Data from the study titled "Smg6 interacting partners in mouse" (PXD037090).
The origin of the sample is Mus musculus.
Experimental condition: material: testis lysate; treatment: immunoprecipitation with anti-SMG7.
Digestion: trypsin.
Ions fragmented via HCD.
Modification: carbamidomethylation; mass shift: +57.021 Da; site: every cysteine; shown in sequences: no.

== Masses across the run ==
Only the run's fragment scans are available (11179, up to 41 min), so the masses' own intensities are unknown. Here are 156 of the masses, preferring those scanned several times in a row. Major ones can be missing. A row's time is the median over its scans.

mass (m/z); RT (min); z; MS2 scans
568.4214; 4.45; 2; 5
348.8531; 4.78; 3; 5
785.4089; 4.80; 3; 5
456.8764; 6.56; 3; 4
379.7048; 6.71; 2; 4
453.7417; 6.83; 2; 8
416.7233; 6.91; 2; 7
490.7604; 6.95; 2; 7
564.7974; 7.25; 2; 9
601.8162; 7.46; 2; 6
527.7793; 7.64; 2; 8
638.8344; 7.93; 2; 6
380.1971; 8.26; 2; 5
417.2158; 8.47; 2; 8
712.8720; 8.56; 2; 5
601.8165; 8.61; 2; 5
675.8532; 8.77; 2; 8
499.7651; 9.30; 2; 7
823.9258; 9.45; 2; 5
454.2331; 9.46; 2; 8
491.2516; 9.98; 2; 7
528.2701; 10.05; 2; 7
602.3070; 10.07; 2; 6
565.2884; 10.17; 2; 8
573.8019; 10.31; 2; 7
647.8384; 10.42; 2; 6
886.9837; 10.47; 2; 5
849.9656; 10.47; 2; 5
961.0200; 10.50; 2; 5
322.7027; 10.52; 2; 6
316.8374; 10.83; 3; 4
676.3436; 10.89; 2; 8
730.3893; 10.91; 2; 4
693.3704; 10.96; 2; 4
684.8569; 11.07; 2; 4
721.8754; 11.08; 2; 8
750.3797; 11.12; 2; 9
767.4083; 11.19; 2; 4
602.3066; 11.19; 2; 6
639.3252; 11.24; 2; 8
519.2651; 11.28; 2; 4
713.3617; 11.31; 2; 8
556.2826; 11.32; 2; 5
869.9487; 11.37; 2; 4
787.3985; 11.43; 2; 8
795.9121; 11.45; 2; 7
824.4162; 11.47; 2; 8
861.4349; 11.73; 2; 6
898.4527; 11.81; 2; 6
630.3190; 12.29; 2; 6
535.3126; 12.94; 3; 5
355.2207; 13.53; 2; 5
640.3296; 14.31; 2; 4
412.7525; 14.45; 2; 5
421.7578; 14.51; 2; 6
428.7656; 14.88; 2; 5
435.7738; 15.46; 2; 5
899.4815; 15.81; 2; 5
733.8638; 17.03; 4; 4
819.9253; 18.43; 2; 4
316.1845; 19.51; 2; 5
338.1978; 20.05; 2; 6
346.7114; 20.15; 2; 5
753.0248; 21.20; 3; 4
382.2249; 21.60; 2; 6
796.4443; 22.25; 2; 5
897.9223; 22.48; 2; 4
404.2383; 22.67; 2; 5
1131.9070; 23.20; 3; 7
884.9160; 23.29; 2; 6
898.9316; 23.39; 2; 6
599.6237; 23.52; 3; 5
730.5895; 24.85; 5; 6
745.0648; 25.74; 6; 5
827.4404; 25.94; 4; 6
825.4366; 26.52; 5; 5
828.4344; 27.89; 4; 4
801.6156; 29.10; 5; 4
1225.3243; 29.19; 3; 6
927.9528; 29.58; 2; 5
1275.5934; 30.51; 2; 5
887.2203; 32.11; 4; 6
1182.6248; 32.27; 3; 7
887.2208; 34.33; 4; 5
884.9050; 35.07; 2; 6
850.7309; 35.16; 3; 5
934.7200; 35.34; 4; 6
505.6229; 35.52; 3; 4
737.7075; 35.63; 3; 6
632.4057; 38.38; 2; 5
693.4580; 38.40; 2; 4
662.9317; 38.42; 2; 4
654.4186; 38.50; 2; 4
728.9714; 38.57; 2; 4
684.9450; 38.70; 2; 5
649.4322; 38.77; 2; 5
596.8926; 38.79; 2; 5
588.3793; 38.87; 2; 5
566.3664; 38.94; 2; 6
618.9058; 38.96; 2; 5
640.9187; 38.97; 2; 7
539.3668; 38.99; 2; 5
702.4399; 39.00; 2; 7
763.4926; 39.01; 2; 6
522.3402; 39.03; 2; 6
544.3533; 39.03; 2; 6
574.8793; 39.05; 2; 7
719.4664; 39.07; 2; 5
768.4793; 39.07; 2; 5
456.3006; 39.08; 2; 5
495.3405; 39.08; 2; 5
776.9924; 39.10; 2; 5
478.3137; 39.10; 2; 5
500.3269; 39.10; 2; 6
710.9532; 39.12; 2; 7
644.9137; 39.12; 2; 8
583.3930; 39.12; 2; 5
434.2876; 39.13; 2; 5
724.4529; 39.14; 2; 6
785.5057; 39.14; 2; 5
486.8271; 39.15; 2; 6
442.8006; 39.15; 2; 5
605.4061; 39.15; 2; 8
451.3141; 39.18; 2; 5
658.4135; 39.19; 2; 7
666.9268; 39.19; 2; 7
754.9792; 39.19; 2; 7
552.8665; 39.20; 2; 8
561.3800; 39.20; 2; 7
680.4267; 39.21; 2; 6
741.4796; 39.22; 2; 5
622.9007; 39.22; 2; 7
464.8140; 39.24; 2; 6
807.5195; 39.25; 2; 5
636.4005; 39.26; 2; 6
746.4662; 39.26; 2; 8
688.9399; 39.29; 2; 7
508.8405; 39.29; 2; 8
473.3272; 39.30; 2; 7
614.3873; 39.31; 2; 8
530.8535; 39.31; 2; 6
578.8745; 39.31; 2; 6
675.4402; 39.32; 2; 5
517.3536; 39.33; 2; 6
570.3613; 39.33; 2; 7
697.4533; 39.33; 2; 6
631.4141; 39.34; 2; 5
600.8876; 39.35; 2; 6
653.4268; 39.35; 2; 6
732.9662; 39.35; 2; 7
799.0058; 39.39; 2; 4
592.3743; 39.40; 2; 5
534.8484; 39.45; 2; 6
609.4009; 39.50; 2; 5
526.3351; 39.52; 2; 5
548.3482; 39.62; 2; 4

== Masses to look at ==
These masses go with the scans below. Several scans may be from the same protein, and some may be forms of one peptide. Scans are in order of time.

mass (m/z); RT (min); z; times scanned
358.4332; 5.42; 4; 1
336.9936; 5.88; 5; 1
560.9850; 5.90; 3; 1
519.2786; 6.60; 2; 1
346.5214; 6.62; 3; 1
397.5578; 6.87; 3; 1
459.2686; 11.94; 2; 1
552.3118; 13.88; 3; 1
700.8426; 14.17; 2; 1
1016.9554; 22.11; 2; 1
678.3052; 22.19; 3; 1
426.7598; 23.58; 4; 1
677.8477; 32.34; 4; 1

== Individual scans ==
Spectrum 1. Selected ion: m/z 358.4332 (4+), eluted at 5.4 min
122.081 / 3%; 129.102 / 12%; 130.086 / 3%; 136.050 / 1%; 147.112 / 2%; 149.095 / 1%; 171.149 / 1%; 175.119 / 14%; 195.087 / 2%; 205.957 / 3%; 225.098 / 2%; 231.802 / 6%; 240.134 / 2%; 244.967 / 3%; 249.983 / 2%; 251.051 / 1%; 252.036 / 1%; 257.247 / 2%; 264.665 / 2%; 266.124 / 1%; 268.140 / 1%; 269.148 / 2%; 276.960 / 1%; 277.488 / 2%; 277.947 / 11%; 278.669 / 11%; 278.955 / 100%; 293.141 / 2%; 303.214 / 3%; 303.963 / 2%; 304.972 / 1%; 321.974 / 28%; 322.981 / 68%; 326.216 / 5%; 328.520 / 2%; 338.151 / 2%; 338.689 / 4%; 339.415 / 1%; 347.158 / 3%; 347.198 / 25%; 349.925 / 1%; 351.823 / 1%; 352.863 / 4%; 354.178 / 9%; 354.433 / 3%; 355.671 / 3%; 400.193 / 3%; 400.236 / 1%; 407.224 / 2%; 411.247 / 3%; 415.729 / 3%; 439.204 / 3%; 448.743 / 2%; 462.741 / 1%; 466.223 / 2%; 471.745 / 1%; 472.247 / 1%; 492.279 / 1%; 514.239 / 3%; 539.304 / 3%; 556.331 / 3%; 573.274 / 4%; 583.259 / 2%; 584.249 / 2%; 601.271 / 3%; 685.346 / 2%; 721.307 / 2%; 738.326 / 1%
Sequence: QRDNSHHGAPRR (0.99)
Explained peaks:
  175.119 y1
  231.802 y6^3
  266.124 internal HGA
  268.140 b2-NH3
  277.488 y7^3
  278.669 y5^2
  338.689 y6-NH3^2
  347.198 y6^2
  354.178 precursor-NH3^4
  400.193 b3
  411.247 y3-NH3
  415.729 y7^2
  514.239 b4
  539.304 y5-NH3
  556.331 y5
  573.274 a5
  583.259 b5-H2O
  601.271 b5
  721.307 b6-NH3
  738.326 b6

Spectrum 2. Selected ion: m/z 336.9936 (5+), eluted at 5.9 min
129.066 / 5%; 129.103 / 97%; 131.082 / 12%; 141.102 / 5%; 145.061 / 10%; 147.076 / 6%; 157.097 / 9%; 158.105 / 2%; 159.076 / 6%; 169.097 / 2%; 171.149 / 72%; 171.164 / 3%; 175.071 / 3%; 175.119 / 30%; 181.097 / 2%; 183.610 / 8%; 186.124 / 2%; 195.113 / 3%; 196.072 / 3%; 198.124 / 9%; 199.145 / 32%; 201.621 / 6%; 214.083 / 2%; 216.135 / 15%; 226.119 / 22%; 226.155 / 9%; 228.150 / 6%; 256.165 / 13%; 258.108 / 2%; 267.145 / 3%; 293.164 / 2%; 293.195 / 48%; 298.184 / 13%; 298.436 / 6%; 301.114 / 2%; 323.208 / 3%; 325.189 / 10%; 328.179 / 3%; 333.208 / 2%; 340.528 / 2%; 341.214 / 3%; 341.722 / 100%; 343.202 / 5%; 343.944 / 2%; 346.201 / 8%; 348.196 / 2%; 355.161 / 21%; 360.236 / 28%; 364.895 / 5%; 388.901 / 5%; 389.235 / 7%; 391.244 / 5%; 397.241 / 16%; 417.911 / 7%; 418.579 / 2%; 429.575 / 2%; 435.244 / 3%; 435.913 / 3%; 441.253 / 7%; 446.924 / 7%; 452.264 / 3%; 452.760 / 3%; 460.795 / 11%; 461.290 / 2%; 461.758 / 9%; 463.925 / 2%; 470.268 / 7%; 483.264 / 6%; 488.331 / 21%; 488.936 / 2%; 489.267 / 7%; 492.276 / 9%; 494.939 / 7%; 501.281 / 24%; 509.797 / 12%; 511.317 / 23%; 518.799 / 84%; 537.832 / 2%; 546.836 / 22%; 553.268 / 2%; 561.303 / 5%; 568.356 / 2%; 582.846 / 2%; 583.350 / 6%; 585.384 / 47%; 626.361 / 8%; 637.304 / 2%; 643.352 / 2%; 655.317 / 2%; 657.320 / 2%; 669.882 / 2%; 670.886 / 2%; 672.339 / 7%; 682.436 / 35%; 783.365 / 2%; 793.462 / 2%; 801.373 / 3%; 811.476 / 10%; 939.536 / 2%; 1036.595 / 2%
Sequence: VVGSSSKPQEPPKGKR (0.99)
Explained peaks:
  129.103 internal VG-CO
  145.061 internal GS
  147.076 internal SS-CO
  157.097 internal VG
  171.149 a2
  175.071 internal SS
  175.119 y1
  186.124 internal KG
  195.113 internal PP
  198.124 internal PQ-CO
  199.145 b2
  216.135 internal SK
  226.119 internal PQ
  226.155 internal KP
  228.150 y6^3
  256.165 b3
  258.108 internal QE
  293.195 y5^2
  323.208 internal PPK
  325.189 b4-H2O
  333.208 y6-NH3^2
  341.722 y6^2
  343.202 b4
  346.201 y9^3
  355.161 internal PQE
  360.236 y3
  388.901 y10^3
  397.241 y7-H2O^2
  417.911 y11^3
  446.924 y12^3
  461.758 y8-NH3^2
  470.268 y8^2
  488.331 y4
  494.939 y14^3
  509.797 y9-H2O^2
  518.799 y9^2
  568.356 y5-NH3
  582.846 y10^2
  585.384 y5
  626.361 y11^2
  669.882 y12^2
  682.436 y6
  793.462 y7-H2O
  811.476 y7
  939.536 y8
  1036.595 y9

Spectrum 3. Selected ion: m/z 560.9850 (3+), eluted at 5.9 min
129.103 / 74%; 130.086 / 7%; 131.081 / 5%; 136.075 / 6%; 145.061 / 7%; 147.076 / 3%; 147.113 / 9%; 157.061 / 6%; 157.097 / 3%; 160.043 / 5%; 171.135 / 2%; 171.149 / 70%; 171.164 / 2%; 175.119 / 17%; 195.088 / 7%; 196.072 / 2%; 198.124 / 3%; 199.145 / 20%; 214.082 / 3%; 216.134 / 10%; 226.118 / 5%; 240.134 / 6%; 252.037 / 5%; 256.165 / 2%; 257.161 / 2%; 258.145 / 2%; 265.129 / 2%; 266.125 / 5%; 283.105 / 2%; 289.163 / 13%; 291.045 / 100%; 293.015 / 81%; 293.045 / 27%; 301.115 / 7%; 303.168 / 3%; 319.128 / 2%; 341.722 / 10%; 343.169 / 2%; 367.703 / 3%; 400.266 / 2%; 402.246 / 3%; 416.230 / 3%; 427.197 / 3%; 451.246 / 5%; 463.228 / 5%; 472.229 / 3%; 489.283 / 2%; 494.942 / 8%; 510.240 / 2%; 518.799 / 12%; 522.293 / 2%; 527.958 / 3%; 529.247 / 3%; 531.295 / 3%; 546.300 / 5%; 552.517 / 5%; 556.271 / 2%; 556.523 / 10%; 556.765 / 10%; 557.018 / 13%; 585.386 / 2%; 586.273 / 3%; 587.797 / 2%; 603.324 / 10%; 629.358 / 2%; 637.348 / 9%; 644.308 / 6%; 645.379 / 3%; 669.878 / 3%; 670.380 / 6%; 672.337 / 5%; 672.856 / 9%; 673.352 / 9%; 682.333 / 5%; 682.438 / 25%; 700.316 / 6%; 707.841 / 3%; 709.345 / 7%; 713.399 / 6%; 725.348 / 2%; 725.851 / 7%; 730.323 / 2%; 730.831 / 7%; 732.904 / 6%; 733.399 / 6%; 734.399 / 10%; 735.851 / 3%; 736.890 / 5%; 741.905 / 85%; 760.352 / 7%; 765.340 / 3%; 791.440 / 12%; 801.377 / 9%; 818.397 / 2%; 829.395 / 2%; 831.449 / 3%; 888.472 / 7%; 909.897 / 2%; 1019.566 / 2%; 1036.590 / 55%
The same neutral mass as scan 2, at another charge and at about the same time. Shared peaks include that scan's y1, y5, y6, y6^2, y9, y9^2, y12^2 and y14^3.
Sequence: VVGSSSKPQEPPKGKR (0.99)
Explained peaks:
  171.149 a2
  175.119 y1
  199.145 b2
  256.165 b3
  303.168 internal SSK
  319.128 internal GSSS
  341.722 y6^2
  494.942 y14^3
  518.799 y9^2
  585.386 y5
  669.878 y12^2
  682.438 y6
  713.399 y13^2
  732.904 y14-H2O^2
  733.399 y14-NH3^2
  741.905 y14^2
  791.440 y15^2
  1019.566 y9-NH3
  1036.590 y9

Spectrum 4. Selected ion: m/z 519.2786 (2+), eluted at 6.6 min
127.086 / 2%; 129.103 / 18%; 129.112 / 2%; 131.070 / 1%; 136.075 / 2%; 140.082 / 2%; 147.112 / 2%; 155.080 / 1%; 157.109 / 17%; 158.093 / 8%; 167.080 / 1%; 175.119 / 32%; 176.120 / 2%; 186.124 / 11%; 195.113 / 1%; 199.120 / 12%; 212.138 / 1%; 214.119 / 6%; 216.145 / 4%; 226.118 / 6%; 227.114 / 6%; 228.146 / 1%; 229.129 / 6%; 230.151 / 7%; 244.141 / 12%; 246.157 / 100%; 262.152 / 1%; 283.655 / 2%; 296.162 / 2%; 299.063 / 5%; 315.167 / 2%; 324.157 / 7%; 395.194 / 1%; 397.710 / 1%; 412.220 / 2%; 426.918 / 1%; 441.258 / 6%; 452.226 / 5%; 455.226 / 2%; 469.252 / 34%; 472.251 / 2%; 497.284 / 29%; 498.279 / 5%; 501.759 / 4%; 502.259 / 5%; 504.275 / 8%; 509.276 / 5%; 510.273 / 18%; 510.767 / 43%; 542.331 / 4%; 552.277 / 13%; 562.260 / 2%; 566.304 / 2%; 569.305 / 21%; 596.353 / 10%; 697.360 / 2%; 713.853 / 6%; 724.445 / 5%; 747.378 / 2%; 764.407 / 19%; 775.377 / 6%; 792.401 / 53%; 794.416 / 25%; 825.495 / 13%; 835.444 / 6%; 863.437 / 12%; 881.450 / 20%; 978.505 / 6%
Sequence: RSPQPPEAR (0.99)
Explained peaks:
  129.112 a1
  157.109 y1-H2O
  158.093 y1-NH3
  175.119 y1
  176.120 y1+i
  195.113 internal PP
  216.145 a2
  226.118 internal PQ
  227.114 b2-NH3
  228.146 y2-H2O
  229.129 y2-NH3
  244.141 b2
  246.157 y2
  283.655 b5^2
  324.157 internal PPE
  395.194 internal PPEA
  397.710 y7^2
  441.258 a4
  452.226 b4-NH3
  455.226 y4-NH3
  469.252 b4
  472.251 y4
  510.273 precursor-H2O^2
  510.767 precursor-NH3^2
  552.277 y5-NH3
  566.304 b5
  569.305 y5
  697.360 y6
  764.407 a7
  775.377 b7-NH3
  792.401 b7
  794.416 y7
  835.444 a8
  863.437 b8
  881.450 y8

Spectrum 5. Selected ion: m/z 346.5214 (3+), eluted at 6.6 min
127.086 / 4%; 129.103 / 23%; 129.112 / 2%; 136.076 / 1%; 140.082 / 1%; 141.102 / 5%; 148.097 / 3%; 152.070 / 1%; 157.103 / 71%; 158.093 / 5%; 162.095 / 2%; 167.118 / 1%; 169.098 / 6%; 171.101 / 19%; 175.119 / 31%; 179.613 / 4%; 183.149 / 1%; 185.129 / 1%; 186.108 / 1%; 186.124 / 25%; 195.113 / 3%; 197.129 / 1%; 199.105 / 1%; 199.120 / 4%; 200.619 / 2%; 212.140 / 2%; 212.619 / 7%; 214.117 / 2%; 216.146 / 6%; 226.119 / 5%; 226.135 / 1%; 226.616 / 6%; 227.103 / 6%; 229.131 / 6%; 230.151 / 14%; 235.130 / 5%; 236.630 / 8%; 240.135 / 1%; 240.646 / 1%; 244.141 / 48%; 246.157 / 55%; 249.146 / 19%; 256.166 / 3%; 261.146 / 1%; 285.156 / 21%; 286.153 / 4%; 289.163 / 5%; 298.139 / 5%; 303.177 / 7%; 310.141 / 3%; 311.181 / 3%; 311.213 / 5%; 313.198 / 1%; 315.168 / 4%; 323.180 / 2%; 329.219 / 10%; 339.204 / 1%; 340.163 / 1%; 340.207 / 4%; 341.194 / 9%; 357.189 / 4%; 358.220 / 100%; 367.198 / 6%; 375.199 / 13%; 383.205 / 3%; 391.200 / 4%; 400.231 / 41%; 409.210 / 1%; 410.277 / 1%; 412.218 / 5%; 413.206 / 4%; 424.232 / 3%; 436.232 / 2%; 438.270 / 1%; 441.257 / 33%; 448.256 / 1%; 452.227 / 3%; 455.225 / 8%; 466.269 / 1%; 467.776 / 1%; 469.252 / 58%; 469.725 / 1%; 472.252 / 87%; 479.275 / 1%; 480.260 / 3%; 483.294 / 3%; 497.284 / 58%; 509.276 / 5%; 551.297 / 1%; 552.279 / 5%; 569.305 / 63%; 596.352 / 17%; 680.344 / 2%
The same neutral mass as scan 4, at another charge and at about the same time. The peaks in common include that scan's b2, b4, y1, y2, y4 and y5.
Sequence: RSPQPPEAR (0.99)
Explained peaks:
  129.112 a1
  158.093 y1-NH3
  162.095 b3-H2O^2
  167.118 internal PP-CO
  171.101 b3^2
  175.119 y1
  195.113 internal PP
  216.146 a2
  226.119 internal PQ
  226.616 b4-NH3^2
  227.103 internal PE
  229.131 y2-NH3
  235.130 b4^2
  236.630 y4^2
  244.141 b2
  246.157 y2
  285.156 y5^2
  298.139 internal PEA
  313.198 a3
  323.180 b3-H2O
  341.194 b3
  357.189 y3-H2O
  375.199 y3
  441.257 a4
  452.227 b4-NH3
  455.225 y4-NH3
  469.252 b4
  472.252 y4
  551.297 y5-H2O
  552.279 y5-NH3
  569.305 y5
  680.344 y6-NH3

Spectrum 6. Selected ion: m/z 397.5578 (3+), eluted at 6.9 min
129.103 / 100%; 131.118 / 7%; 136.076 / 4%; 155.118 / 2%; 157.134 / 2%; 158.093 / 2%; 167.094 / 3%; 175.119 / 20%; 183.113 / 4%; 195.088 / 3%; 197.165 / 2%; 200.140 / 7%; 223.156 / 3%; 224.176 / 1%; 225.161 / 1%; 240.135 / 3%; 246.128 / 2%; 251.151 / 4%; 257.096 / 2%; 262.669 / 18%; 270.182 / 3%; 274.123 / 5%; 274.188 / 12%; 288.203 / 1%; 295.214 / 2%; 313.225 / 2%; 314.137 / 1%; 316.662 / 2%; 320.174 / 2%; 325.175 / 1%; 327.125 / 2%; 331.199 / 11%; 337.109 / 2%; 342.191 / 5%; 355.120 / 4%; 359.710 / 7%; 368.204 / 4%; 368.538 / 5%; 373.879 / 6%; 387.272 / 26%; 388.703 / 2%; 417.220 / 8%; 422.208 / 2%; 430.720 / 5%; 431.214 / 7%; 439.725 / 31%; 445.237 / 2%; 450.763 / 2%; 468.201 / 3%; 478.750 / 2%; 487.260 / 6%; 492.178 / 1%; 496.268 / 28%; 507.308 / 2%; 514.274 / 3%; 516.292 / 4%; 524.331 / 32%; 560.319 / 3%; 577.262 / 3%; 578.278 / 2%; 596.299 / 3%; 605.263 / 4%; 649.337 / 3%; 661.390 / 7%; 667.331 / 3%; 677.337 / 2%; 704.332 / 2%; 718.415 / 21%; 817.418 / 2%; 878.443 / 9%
Sequence: AKLCGHHLVR (0.99)
Explained peaks:
  158.093 y1-NH3
  167.094 internal GH-CO
  175.119 y1
  183.113 b2-NH3
  195.088 internal GH
  200.140 b2
  223.156 internal HL-CO
  246.128 internal LC-CO
  251.151 internal HL
  262.669 y4^2
  274.123 internal LC
  274.188 y2
  295.214 b3-H2O
  313.225 b3
  331.199 y5^2
  355.120 internal CGH
  359.710 y6^2
  373.879 y9^3
  387.272 y3
  431.214 y7-NH3^2
  439.725 y7^2
  468.201 internal LCGH
  492.178 internal CGHH
  496.268 y8^2
  507.308 y4-NH3
  524.331 y4
  560.319 y9^2
  661.390 y5
  667.331 b6
  718.415 y6
  878.443 y7

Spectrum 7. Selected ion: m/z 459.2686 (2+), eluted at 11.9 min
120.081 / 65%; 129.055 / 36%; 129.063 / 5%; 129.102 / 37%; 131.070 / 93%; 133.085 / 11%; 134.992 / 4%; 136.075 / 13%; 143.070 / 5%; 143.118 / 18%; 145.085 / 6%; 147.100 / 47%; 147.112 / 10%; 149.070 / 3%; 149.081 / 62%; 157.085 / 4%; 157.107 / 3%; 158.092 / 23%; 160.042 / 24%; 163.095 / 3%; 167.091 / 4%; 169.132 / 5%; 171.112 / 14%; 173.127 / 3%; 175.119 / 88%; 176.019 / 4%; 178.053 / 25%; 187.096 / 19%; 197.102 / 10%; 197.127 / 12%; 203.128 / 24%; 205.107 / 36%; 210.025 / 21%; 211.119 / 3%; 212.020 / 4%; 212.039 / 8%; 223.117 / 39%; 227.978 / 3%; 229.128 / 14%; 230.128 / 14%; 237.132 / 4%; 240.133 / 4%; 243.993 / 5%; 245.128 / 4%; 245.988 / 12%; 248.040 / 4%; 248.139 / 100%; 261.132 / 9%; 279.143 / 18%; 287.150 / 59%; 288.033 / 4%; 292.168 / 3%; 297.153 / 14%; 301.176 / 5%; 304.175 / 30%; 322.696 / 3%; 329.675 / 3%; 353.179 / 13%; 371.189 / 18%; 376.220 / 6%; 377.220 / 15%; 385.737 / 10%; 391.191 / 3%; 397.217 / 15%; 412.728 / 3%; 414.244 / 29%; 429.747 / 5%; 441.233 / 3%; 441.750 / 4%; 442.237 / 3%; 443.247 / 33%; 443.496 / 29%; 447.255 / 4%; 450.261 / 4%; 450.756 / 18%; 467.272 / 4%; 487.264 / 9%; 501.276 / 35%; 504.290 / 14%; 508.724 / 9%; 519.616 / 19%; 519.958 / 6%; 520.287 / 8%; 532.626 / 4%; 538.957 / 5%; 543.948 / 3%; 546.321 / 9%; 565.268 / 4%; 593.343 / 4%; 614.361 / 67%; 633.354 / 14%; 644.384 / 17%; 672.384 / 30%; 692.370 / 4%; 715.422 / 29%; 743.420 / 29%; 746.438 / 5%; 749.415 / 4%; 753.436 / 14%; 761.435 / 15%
Sequence: FRLSPAAR (0.99)
Explained peaks:
  120.081 immonium F
  157.107 y1-H2O
  158.092 y1-NH3
  175.119 y1
  229.128 y2-NH3
  240.133 internal PAA
  287.150 b2-NH3
  292.168 b5-H2O^2
  301.176 b5^2
  304.175 b2
  377.220 y7-NH3^2
  385.737 y7^2
  397.217 y4-NH3
  414.244 y4
  450.261 precursor-H2O^2
  450.756 precursor-NH3^2
  487.264 b4-NH3
  501.276 y5
  504.290 b4
  614.361 y6
  644.384 a6
  672.384 b6
  715.422 a7
  743.420 b7
  753.436 y7-NH3

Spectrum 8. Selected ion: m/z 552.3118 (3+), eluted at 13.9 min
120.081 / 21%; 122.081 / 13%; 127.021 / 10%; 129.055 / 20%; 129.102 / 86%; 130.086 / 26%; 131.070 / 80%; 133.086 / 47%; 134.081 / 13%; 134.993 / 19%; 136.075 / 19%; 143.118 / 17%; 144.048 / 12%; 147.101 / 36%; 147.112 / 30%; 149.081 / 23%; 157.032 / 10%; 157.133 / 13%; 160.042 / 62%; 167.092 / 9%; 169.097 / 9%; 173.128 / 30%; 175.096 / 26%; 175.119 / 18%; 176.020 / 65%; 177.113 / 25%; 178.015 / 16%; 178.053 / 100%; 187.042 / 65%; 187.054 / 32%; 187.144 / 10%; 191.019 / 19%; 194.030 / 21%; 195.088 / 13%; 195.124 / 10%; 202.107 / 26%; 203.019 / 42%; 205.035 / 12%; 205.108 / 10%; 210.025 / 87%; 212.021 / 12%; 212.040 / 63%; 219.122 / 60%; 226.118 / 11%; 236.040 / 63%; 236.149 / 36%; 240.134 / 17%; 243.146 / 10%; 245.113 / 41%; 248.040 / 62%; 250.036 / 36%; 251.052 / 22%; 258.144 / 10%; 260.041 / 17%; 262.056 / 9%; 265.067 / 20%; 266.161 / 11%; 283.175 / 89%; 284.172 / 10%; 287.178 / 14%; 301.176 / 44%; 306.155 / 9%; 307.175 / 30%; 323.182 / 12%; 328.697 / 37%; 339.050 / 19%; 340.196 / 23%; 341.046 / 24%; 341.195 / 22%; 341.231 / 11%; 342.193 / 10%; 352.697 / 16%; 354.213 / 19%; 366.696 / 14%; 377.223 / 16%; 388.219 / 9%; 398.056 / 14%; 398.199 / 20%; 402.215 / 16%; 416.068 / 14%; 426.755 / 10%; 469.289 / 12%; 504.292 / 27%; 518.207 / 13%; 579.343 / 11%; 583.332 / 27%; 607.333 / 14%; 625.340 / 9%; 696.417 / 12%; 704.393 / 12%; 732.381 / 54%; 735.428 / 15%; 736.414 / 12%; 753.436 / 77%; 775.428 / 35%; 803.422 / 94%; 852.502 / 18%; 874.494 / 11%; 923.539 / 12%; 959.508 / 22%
Sequence: ALRYPMAVGLNKGHK (0.99)
Explained peaks:
  129.102 y1-H2O
  130.086 y1-NH3
  136.075 immonium Y
  147.112 y1
  157.133 a2
  266.161 y2-H2O
  284.172 y2
  301.176 b5^2
  323.182 y3-H2O
  340.196 y6-NH3^2
  341.195 y3
  341.231 b3
  366.696 b6^2
  377.223 y7^2
  402.215 b7^2
  426.755 y8^2
  469.289 y4
  504.292 b4
  583.332 y5
  696.417 y6
  704.393 a6
  732.381 b6
  736.414 y7-NH3
  753.436 y7
  775.428 a7
  803.422 b7
  852.502 y8
  923.539 y9
  959.508 b9

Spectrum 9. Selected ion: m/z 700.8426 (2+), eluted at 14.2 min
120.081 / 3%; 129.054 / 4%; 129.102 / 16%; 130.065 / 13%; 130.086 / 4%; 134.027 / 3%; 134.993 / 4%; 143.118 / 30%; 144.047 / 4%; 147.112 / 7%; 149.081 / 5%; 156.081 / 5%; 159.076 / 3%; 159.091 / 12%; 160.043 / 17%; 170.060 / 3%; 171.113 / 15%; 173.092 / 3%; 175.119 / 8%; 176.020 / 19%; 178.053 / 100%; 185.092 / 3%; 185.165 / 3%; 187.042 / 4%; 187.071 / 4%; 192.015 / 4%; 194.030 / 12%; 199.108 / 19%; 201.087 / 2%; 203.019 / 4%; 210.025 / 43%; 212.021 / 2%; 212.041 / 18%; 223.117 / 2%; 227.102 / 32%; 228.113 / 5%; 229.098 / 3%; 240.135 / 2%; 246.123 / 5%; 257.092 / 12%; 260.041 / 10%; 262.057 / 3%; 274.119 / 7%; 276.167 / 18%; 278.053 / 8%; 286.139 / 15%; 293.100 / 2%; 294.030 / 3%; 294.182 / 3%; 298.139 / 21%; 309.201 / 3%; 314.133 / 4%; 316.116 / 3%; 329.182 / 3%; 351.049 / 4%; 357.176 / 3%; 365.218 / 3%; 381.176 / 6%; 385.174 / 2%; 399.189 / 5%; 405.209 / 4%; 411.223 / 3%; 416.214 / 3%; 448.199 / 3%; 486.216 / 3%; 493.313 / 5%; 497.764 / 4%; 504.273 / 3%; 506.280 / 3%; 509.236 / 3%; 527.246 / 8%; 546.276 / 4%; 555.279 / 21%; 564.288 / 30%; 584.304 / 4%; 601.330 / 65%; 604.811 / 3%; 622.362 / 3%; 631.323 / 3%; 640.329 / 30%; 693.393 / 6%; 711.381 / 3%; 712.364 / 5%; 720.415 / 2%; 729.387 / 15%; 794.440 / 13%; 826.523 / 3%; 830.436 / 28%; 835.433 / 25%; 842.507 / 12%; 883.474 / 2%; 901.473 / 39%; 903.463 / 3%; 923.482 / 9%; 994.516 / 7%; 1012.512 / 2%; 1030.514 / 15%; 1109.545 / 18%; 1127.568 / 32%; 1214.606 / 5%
Sequence: WSPEATQPVETR (0.99)
Explained peaks:
  159.091 immonium W
  175.119 y1
  246.123 a2
  274.119 b2
  276.167 y2
  298.139 internal PEA
  314.133 internal SPE
  385.174 internal SPEA
  399.189 internal PEAT
  405.209 y3
  504.273 y4
  527.246 internal PEATQ
  555.279 y10-H2O^2
  564.288 y10^2
  584.304 y5-NH3
  601.330 y5
  711.381 y6-H2O
  712.364 y6-NH3
  729.387 y6
  830.436 y7
  901.473 y8
  1012.512 y9-H2O
  1030.514 y9
  1127.568 y10
  1214.606 y11

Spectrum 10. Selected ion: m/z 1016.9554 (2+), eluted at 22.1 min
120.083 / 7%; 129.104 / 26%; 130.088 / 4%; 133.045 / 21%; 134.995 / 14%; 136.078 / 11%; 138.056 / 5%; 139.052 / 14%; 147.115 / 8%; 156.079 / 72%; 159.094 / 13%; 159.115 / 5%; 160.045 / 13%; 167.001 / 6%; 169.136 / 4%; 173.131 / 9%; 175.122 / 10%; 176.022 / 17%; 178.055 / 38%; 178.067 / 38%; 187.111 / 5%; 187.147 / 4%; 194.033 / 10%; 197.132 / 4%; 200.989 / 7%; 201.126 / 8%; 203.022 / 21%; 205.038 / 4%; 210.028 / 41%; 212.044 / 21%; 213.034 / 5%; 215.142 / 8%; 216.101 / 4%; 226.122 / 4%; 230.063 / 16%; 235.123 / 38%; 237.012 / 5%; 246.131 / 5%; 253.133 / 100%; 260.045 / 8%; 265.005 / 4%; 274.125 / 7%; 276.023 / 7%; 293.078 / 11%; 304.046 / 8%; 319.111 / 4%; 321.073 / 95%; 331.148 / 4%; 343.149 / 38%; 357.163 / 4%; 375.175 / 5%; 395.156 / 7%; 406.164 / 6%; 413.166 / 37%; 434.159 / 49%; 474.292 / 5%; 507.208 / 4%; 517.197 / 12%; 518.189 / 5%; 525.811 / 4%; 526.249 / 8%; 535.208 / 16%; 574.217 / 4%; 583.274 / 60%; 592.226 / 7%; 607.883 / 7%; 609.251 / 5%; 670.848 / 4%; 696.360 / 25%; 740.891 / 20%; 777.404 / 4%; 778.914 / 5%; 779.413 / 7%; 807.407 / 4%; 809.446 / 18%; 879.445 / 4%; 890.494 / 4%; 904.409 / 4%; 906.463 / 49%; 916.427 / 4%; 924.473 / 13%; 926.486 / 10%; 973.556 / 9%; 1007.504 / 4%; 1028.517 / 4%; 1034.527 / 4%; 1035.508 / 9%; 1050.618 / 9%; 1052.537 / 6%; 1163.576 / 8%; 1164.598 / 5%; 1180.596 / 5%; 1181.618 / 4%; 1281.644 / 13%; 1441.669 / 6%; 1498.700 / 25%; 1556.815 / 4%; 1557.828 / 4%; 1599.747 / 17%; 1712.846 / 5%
Sequence: CCLTGCTQQDLLGLCPH (0.90)
Explained peaks:
  133.045 a1
  156.079 y1
  187.147 internal LT-CO
  197.132 internal LT-H2O
  215.142 internal LT
  235.123 y2-H2O
  246.131 internal CL-CO
  253.133 y2
  274.125 internal CL
  293.078 a2
  319.111 internal TGC
  321.073 b2
  331.148 internal GLC
  357.163 internal CLT-H2O
  375.175 internal CLT
  395.156 y3-H2O
  406.164 a3
  413.166 y3
  434.159 b3
  517.197 b4-H2O
  526.249 y4
  535.208 b4
  574.217 b5-H2O
  583.274 y5
  592.226 b5
  696.360 y6
  809.446 y7
  906.463 y8-H2O
  924.473 y8
  1034.527 y9-H2O
  1035.508 y9-NH3
  1052.537 y9
  1163.576 y10-NH3
  1180.596 y10
  1281.644 y11
  1441.669 y12
  1498.700 y13
  1599.747 y14
  1712.846 y15

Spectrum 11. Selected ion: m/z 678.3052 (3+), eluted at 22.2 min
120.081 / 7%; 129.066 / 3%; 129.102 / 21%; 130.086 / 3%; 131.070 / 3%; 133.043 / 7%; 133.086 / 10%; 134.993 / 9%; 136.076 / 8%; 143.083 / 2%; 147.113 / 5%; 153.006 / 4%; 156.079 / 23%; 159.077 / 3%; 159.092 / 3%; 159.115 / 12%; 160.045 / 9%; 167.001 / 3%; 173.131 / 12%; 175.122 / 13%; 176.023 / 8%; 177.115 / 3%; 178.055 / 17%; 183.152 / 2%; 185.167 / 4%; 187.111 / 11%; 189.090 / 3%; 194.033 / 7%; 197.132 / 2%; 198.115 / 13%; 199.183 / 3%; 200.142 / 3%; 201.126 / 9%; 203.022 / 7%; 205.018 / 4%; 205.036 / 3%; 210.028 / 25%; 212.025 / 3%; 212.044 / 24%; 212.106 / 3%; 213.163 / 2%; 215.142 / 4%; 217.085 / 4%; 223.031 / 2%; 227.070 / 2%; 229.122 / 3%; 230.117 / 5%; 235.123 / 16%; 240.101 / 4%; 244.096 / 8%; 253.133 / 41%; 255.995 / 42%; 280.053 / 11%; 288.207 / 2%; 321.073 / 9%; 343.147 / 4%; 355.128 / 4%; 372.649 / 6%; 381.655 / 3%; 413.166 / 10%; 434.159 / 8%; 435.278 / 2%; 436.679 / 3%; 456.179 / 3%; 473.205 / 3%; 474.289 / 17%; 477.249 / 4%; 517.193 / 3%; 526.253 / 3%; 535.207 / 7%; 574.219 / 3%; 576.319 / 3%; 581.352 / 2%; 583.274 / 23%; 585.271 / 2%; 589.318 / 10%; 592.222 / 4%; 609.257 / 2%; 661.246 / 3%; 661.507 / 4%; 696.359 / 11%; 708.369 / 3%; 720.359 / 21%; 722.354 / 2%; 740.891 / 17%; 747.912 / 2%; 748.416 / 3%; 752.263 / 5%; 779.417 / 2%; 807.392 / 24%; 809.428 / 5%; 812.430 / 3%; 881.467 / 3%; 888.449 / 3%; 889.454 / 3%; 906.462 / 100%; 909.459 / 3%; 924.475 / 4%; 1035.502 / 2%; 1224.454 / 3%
The same neutral mass as scan 10, in a different charge state and at about the same time. The peaks in common include that scan's b4, y1, y2, y3, y4, y5, y6 and y8.
Sequence: CCLTGCTQQDLLGLCPH (0.90)
Explained peaks:
  133.043 a1
  156.079 y1
  235.123 y2-H2O
  253.133 y2
  321.073 b2
  413.166 y3
  434.159 b3
  473.205 internal TQQD
  517.193 b4-H2O
  526.253 y4
  535.207 b4
  574.219 b5-H2O
  583.274 y5
  696.359 y6
  752.263 b6
  906.462 y8-H2O
  924.475 y8
  1035.502 y9-NH3
  1224.454 b10

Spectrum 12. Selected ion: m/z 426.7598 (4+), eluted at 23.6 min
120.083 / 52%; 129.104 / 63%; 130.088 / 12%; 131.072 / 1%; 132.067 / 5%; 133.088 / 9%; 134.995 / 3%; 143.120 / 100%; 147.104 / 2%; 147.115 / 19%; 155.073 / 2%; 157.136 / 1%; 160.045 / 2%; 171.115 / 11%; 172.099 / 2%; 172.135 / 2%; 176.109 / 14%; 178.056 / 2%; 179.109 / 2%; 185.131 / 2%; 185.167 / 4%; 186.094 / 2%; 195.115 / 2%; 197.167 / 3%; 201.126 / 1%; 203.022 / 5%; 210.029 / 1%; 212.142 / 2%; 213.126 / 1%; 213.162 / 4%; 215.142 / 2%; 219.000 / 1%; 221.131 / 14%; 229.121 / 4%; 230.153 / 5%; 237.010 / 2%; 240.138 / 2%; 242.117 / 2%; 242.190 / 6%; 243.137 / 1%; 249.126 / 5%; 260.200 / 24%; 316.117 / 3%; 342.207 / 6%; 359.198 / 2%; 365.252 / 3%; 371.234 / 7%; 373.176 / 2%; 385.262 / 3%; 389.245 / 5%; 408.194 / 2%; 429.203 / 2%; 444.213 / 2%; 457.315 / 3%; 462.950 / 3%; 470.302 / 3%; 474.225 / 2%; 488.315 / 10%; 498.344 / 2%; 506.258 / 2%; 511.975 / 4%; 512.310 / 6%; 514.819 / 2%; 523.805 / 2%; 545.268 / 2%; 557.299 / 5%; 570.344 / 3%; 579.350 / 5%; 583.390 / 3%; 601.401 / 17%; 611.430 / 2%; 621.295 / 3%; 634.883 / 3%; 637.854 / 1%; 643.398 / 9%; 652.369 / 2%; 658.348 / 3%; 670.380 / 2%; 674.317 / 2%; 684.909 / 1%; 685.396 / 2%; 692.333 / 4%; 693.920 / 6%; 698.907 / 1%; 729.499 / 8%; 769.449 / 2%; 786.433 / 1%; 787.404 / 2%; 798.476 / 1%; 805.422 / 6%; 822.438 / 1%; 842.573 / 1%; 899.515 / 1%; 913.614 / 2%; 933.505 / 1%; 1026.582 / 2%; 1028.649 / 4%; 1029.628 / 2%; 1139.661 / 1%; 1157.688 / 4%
Sequence: GIFTKEDALKLVELK (0.90)
Explained peaks:
  120.083 immonium F
  129.104 y1-H2O
  130.088 y1-NH3
  143.120 a2
  147.115 y1
  157.136 internal AL-CO
  171.115 b2
  185.131 internal AL
  185.167 internal LV-CO
  201.126 internal VE-CO
  212.142 internal TK-H2O
  213.162 internal LV
  215.142 internal EL-CO
  221.131 internal FT-CO
  229.121 internal VE
  230.153 internal TK
  242.190 y2-H2O
  243.137 internal EL
  249.126 internal FT
  260.200 y2
  316.117 internal EDA
  342.207 internal LVE
  359.198 internal TKE
  365.252 y6^2
  371.234 y3-H2O
  373.176 internal KED
  389.245 y3
  429.203 internal EDAL
  444.213 internal KEDA
  457.315 y8^2
  462.950 y12^3
  470.302 y4-H2O
  474.225 internal TKED
  488.315 y4
  511.975 y13^3
  512.310 y13^3+i
  570.344 y10-H2O^2
  579.350 y10^2
  583.390 y5-H2O
  601.401 y5
  634.883 y11-NH3^2
  643.398 y11^2
  693.920 y12^2
  729.499 y6
  913.614 y8
  1028.649 y9
  1157.688 y10

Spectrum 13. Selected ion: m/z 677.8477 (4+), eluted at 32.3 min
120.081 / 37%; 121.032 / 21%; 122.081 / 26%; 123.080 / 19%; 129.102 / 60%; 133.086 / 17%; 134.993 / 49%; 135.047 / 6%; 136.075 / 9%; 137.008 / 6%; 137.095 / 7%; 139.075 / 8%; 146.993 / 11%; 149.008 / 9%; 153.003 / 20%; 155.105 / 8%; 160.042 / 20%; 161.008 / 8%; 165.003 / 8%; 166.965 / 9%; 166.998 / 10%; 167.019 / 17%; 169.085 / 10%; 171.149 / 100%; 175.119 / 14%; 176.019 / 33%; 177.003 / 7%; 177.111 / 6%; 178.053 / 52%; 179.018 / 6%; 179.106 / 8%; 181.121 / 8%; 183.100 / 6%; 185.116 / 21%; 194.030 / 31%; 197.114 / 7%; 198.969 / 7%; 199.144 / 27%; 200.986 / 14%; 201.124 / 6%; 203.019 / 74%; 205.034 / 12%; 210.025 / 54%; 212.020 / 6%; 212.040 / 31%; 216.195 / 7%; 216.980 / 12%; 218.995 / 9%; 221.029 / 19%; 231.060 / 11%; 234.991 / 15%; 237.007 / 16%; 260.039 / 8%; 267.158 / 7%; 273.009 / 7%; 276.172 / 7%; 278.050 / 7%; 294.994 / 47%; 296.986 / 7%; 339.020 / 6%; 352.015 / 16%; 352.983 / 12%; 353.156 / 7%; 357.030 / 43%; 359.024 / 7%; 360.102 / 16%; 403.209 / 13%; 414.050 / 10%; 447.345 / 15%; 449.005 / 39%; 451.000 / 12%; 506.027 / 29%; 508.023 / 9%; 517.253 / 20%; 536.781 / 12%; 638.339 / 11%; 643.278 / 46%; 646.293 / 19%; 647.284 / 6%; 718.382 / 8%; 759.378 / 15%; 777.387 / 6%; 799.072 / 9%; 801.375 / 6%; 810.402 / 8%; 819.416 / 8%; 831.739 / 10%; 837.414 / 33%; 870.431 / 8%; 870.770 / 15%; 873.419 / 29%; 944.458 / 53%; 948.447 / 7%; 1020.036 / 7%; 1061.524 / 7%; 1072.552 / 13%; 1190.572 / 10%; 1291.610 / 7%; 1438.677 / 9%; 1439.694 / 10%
Sequence: VVDDELATRFLETFKANLENPMR (0.99)
Explained peaks:
  120.081 immonium F
  171.149 a2
  175.119 y1
  199.144 b2
  360.102 internal DDE
  403.209 y3
  517.253 y4
  536.781 y9^2
  646.293 y5
  759.378 y6
  799.072 y20^3
  810.402 b14-NH3^2
  837.414 y21^3
  870.431 y22^3
  870.770 y22^3+i
  873.419 y7
  944.458 y8
  1072.552 y9

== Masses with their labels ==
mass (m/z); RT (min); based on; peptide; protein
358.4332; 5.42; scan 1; QRDNSHHGAPRR; Bscl2
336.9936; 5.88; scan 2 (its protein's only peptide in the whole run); VVGSSSKPQEPPKGKR; Xrcc1 (rests on one peptide)
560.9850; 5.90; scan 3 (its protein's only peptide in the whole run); VVGSSSKPQEPPKGKR; Xrcc1 (rests on one peptide)
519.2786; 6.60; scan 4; RSPQPPEAR; Insl3
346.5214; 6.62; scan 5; RSPQPPEAR; Insl3
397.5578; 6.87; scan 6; AKLCGHHLVR; Insl3
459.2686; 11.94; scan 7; FRLSPAAR; Pdhx
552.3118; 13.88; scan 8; ALRYPMAVGLNKGHK; Rpl36
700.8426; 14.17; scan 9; WSPEATQPVETR; Insl3
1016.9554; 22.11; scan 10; CCLTGCTQQDLLGLCPH; Insl3
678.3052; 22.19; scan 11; CCLTGCTQQDLLGLCPH; Insl3
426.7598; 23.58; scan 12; GIFTKEDALKLVELK; Pdhx
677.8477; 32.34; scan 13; VVDDELATRFLETFKANLENPMR; Pdhx

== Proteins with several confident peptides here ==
- Scans 4, 5, 6, 9, 10 and 11: 4 peptides of Insulin-like 3 (Insl3, O09107). These scans cover residues 17-35, 46-57 and 106-122 of its 122 residues.
- Scans 7, 12 and 13: 3 peptides of Pyruvate dehydrogenase protein X component, mitochondrial (Pdhx, Q8BKZ9). These scans cover residues 182-189, 209-223 and 477-499 of its 501 residues.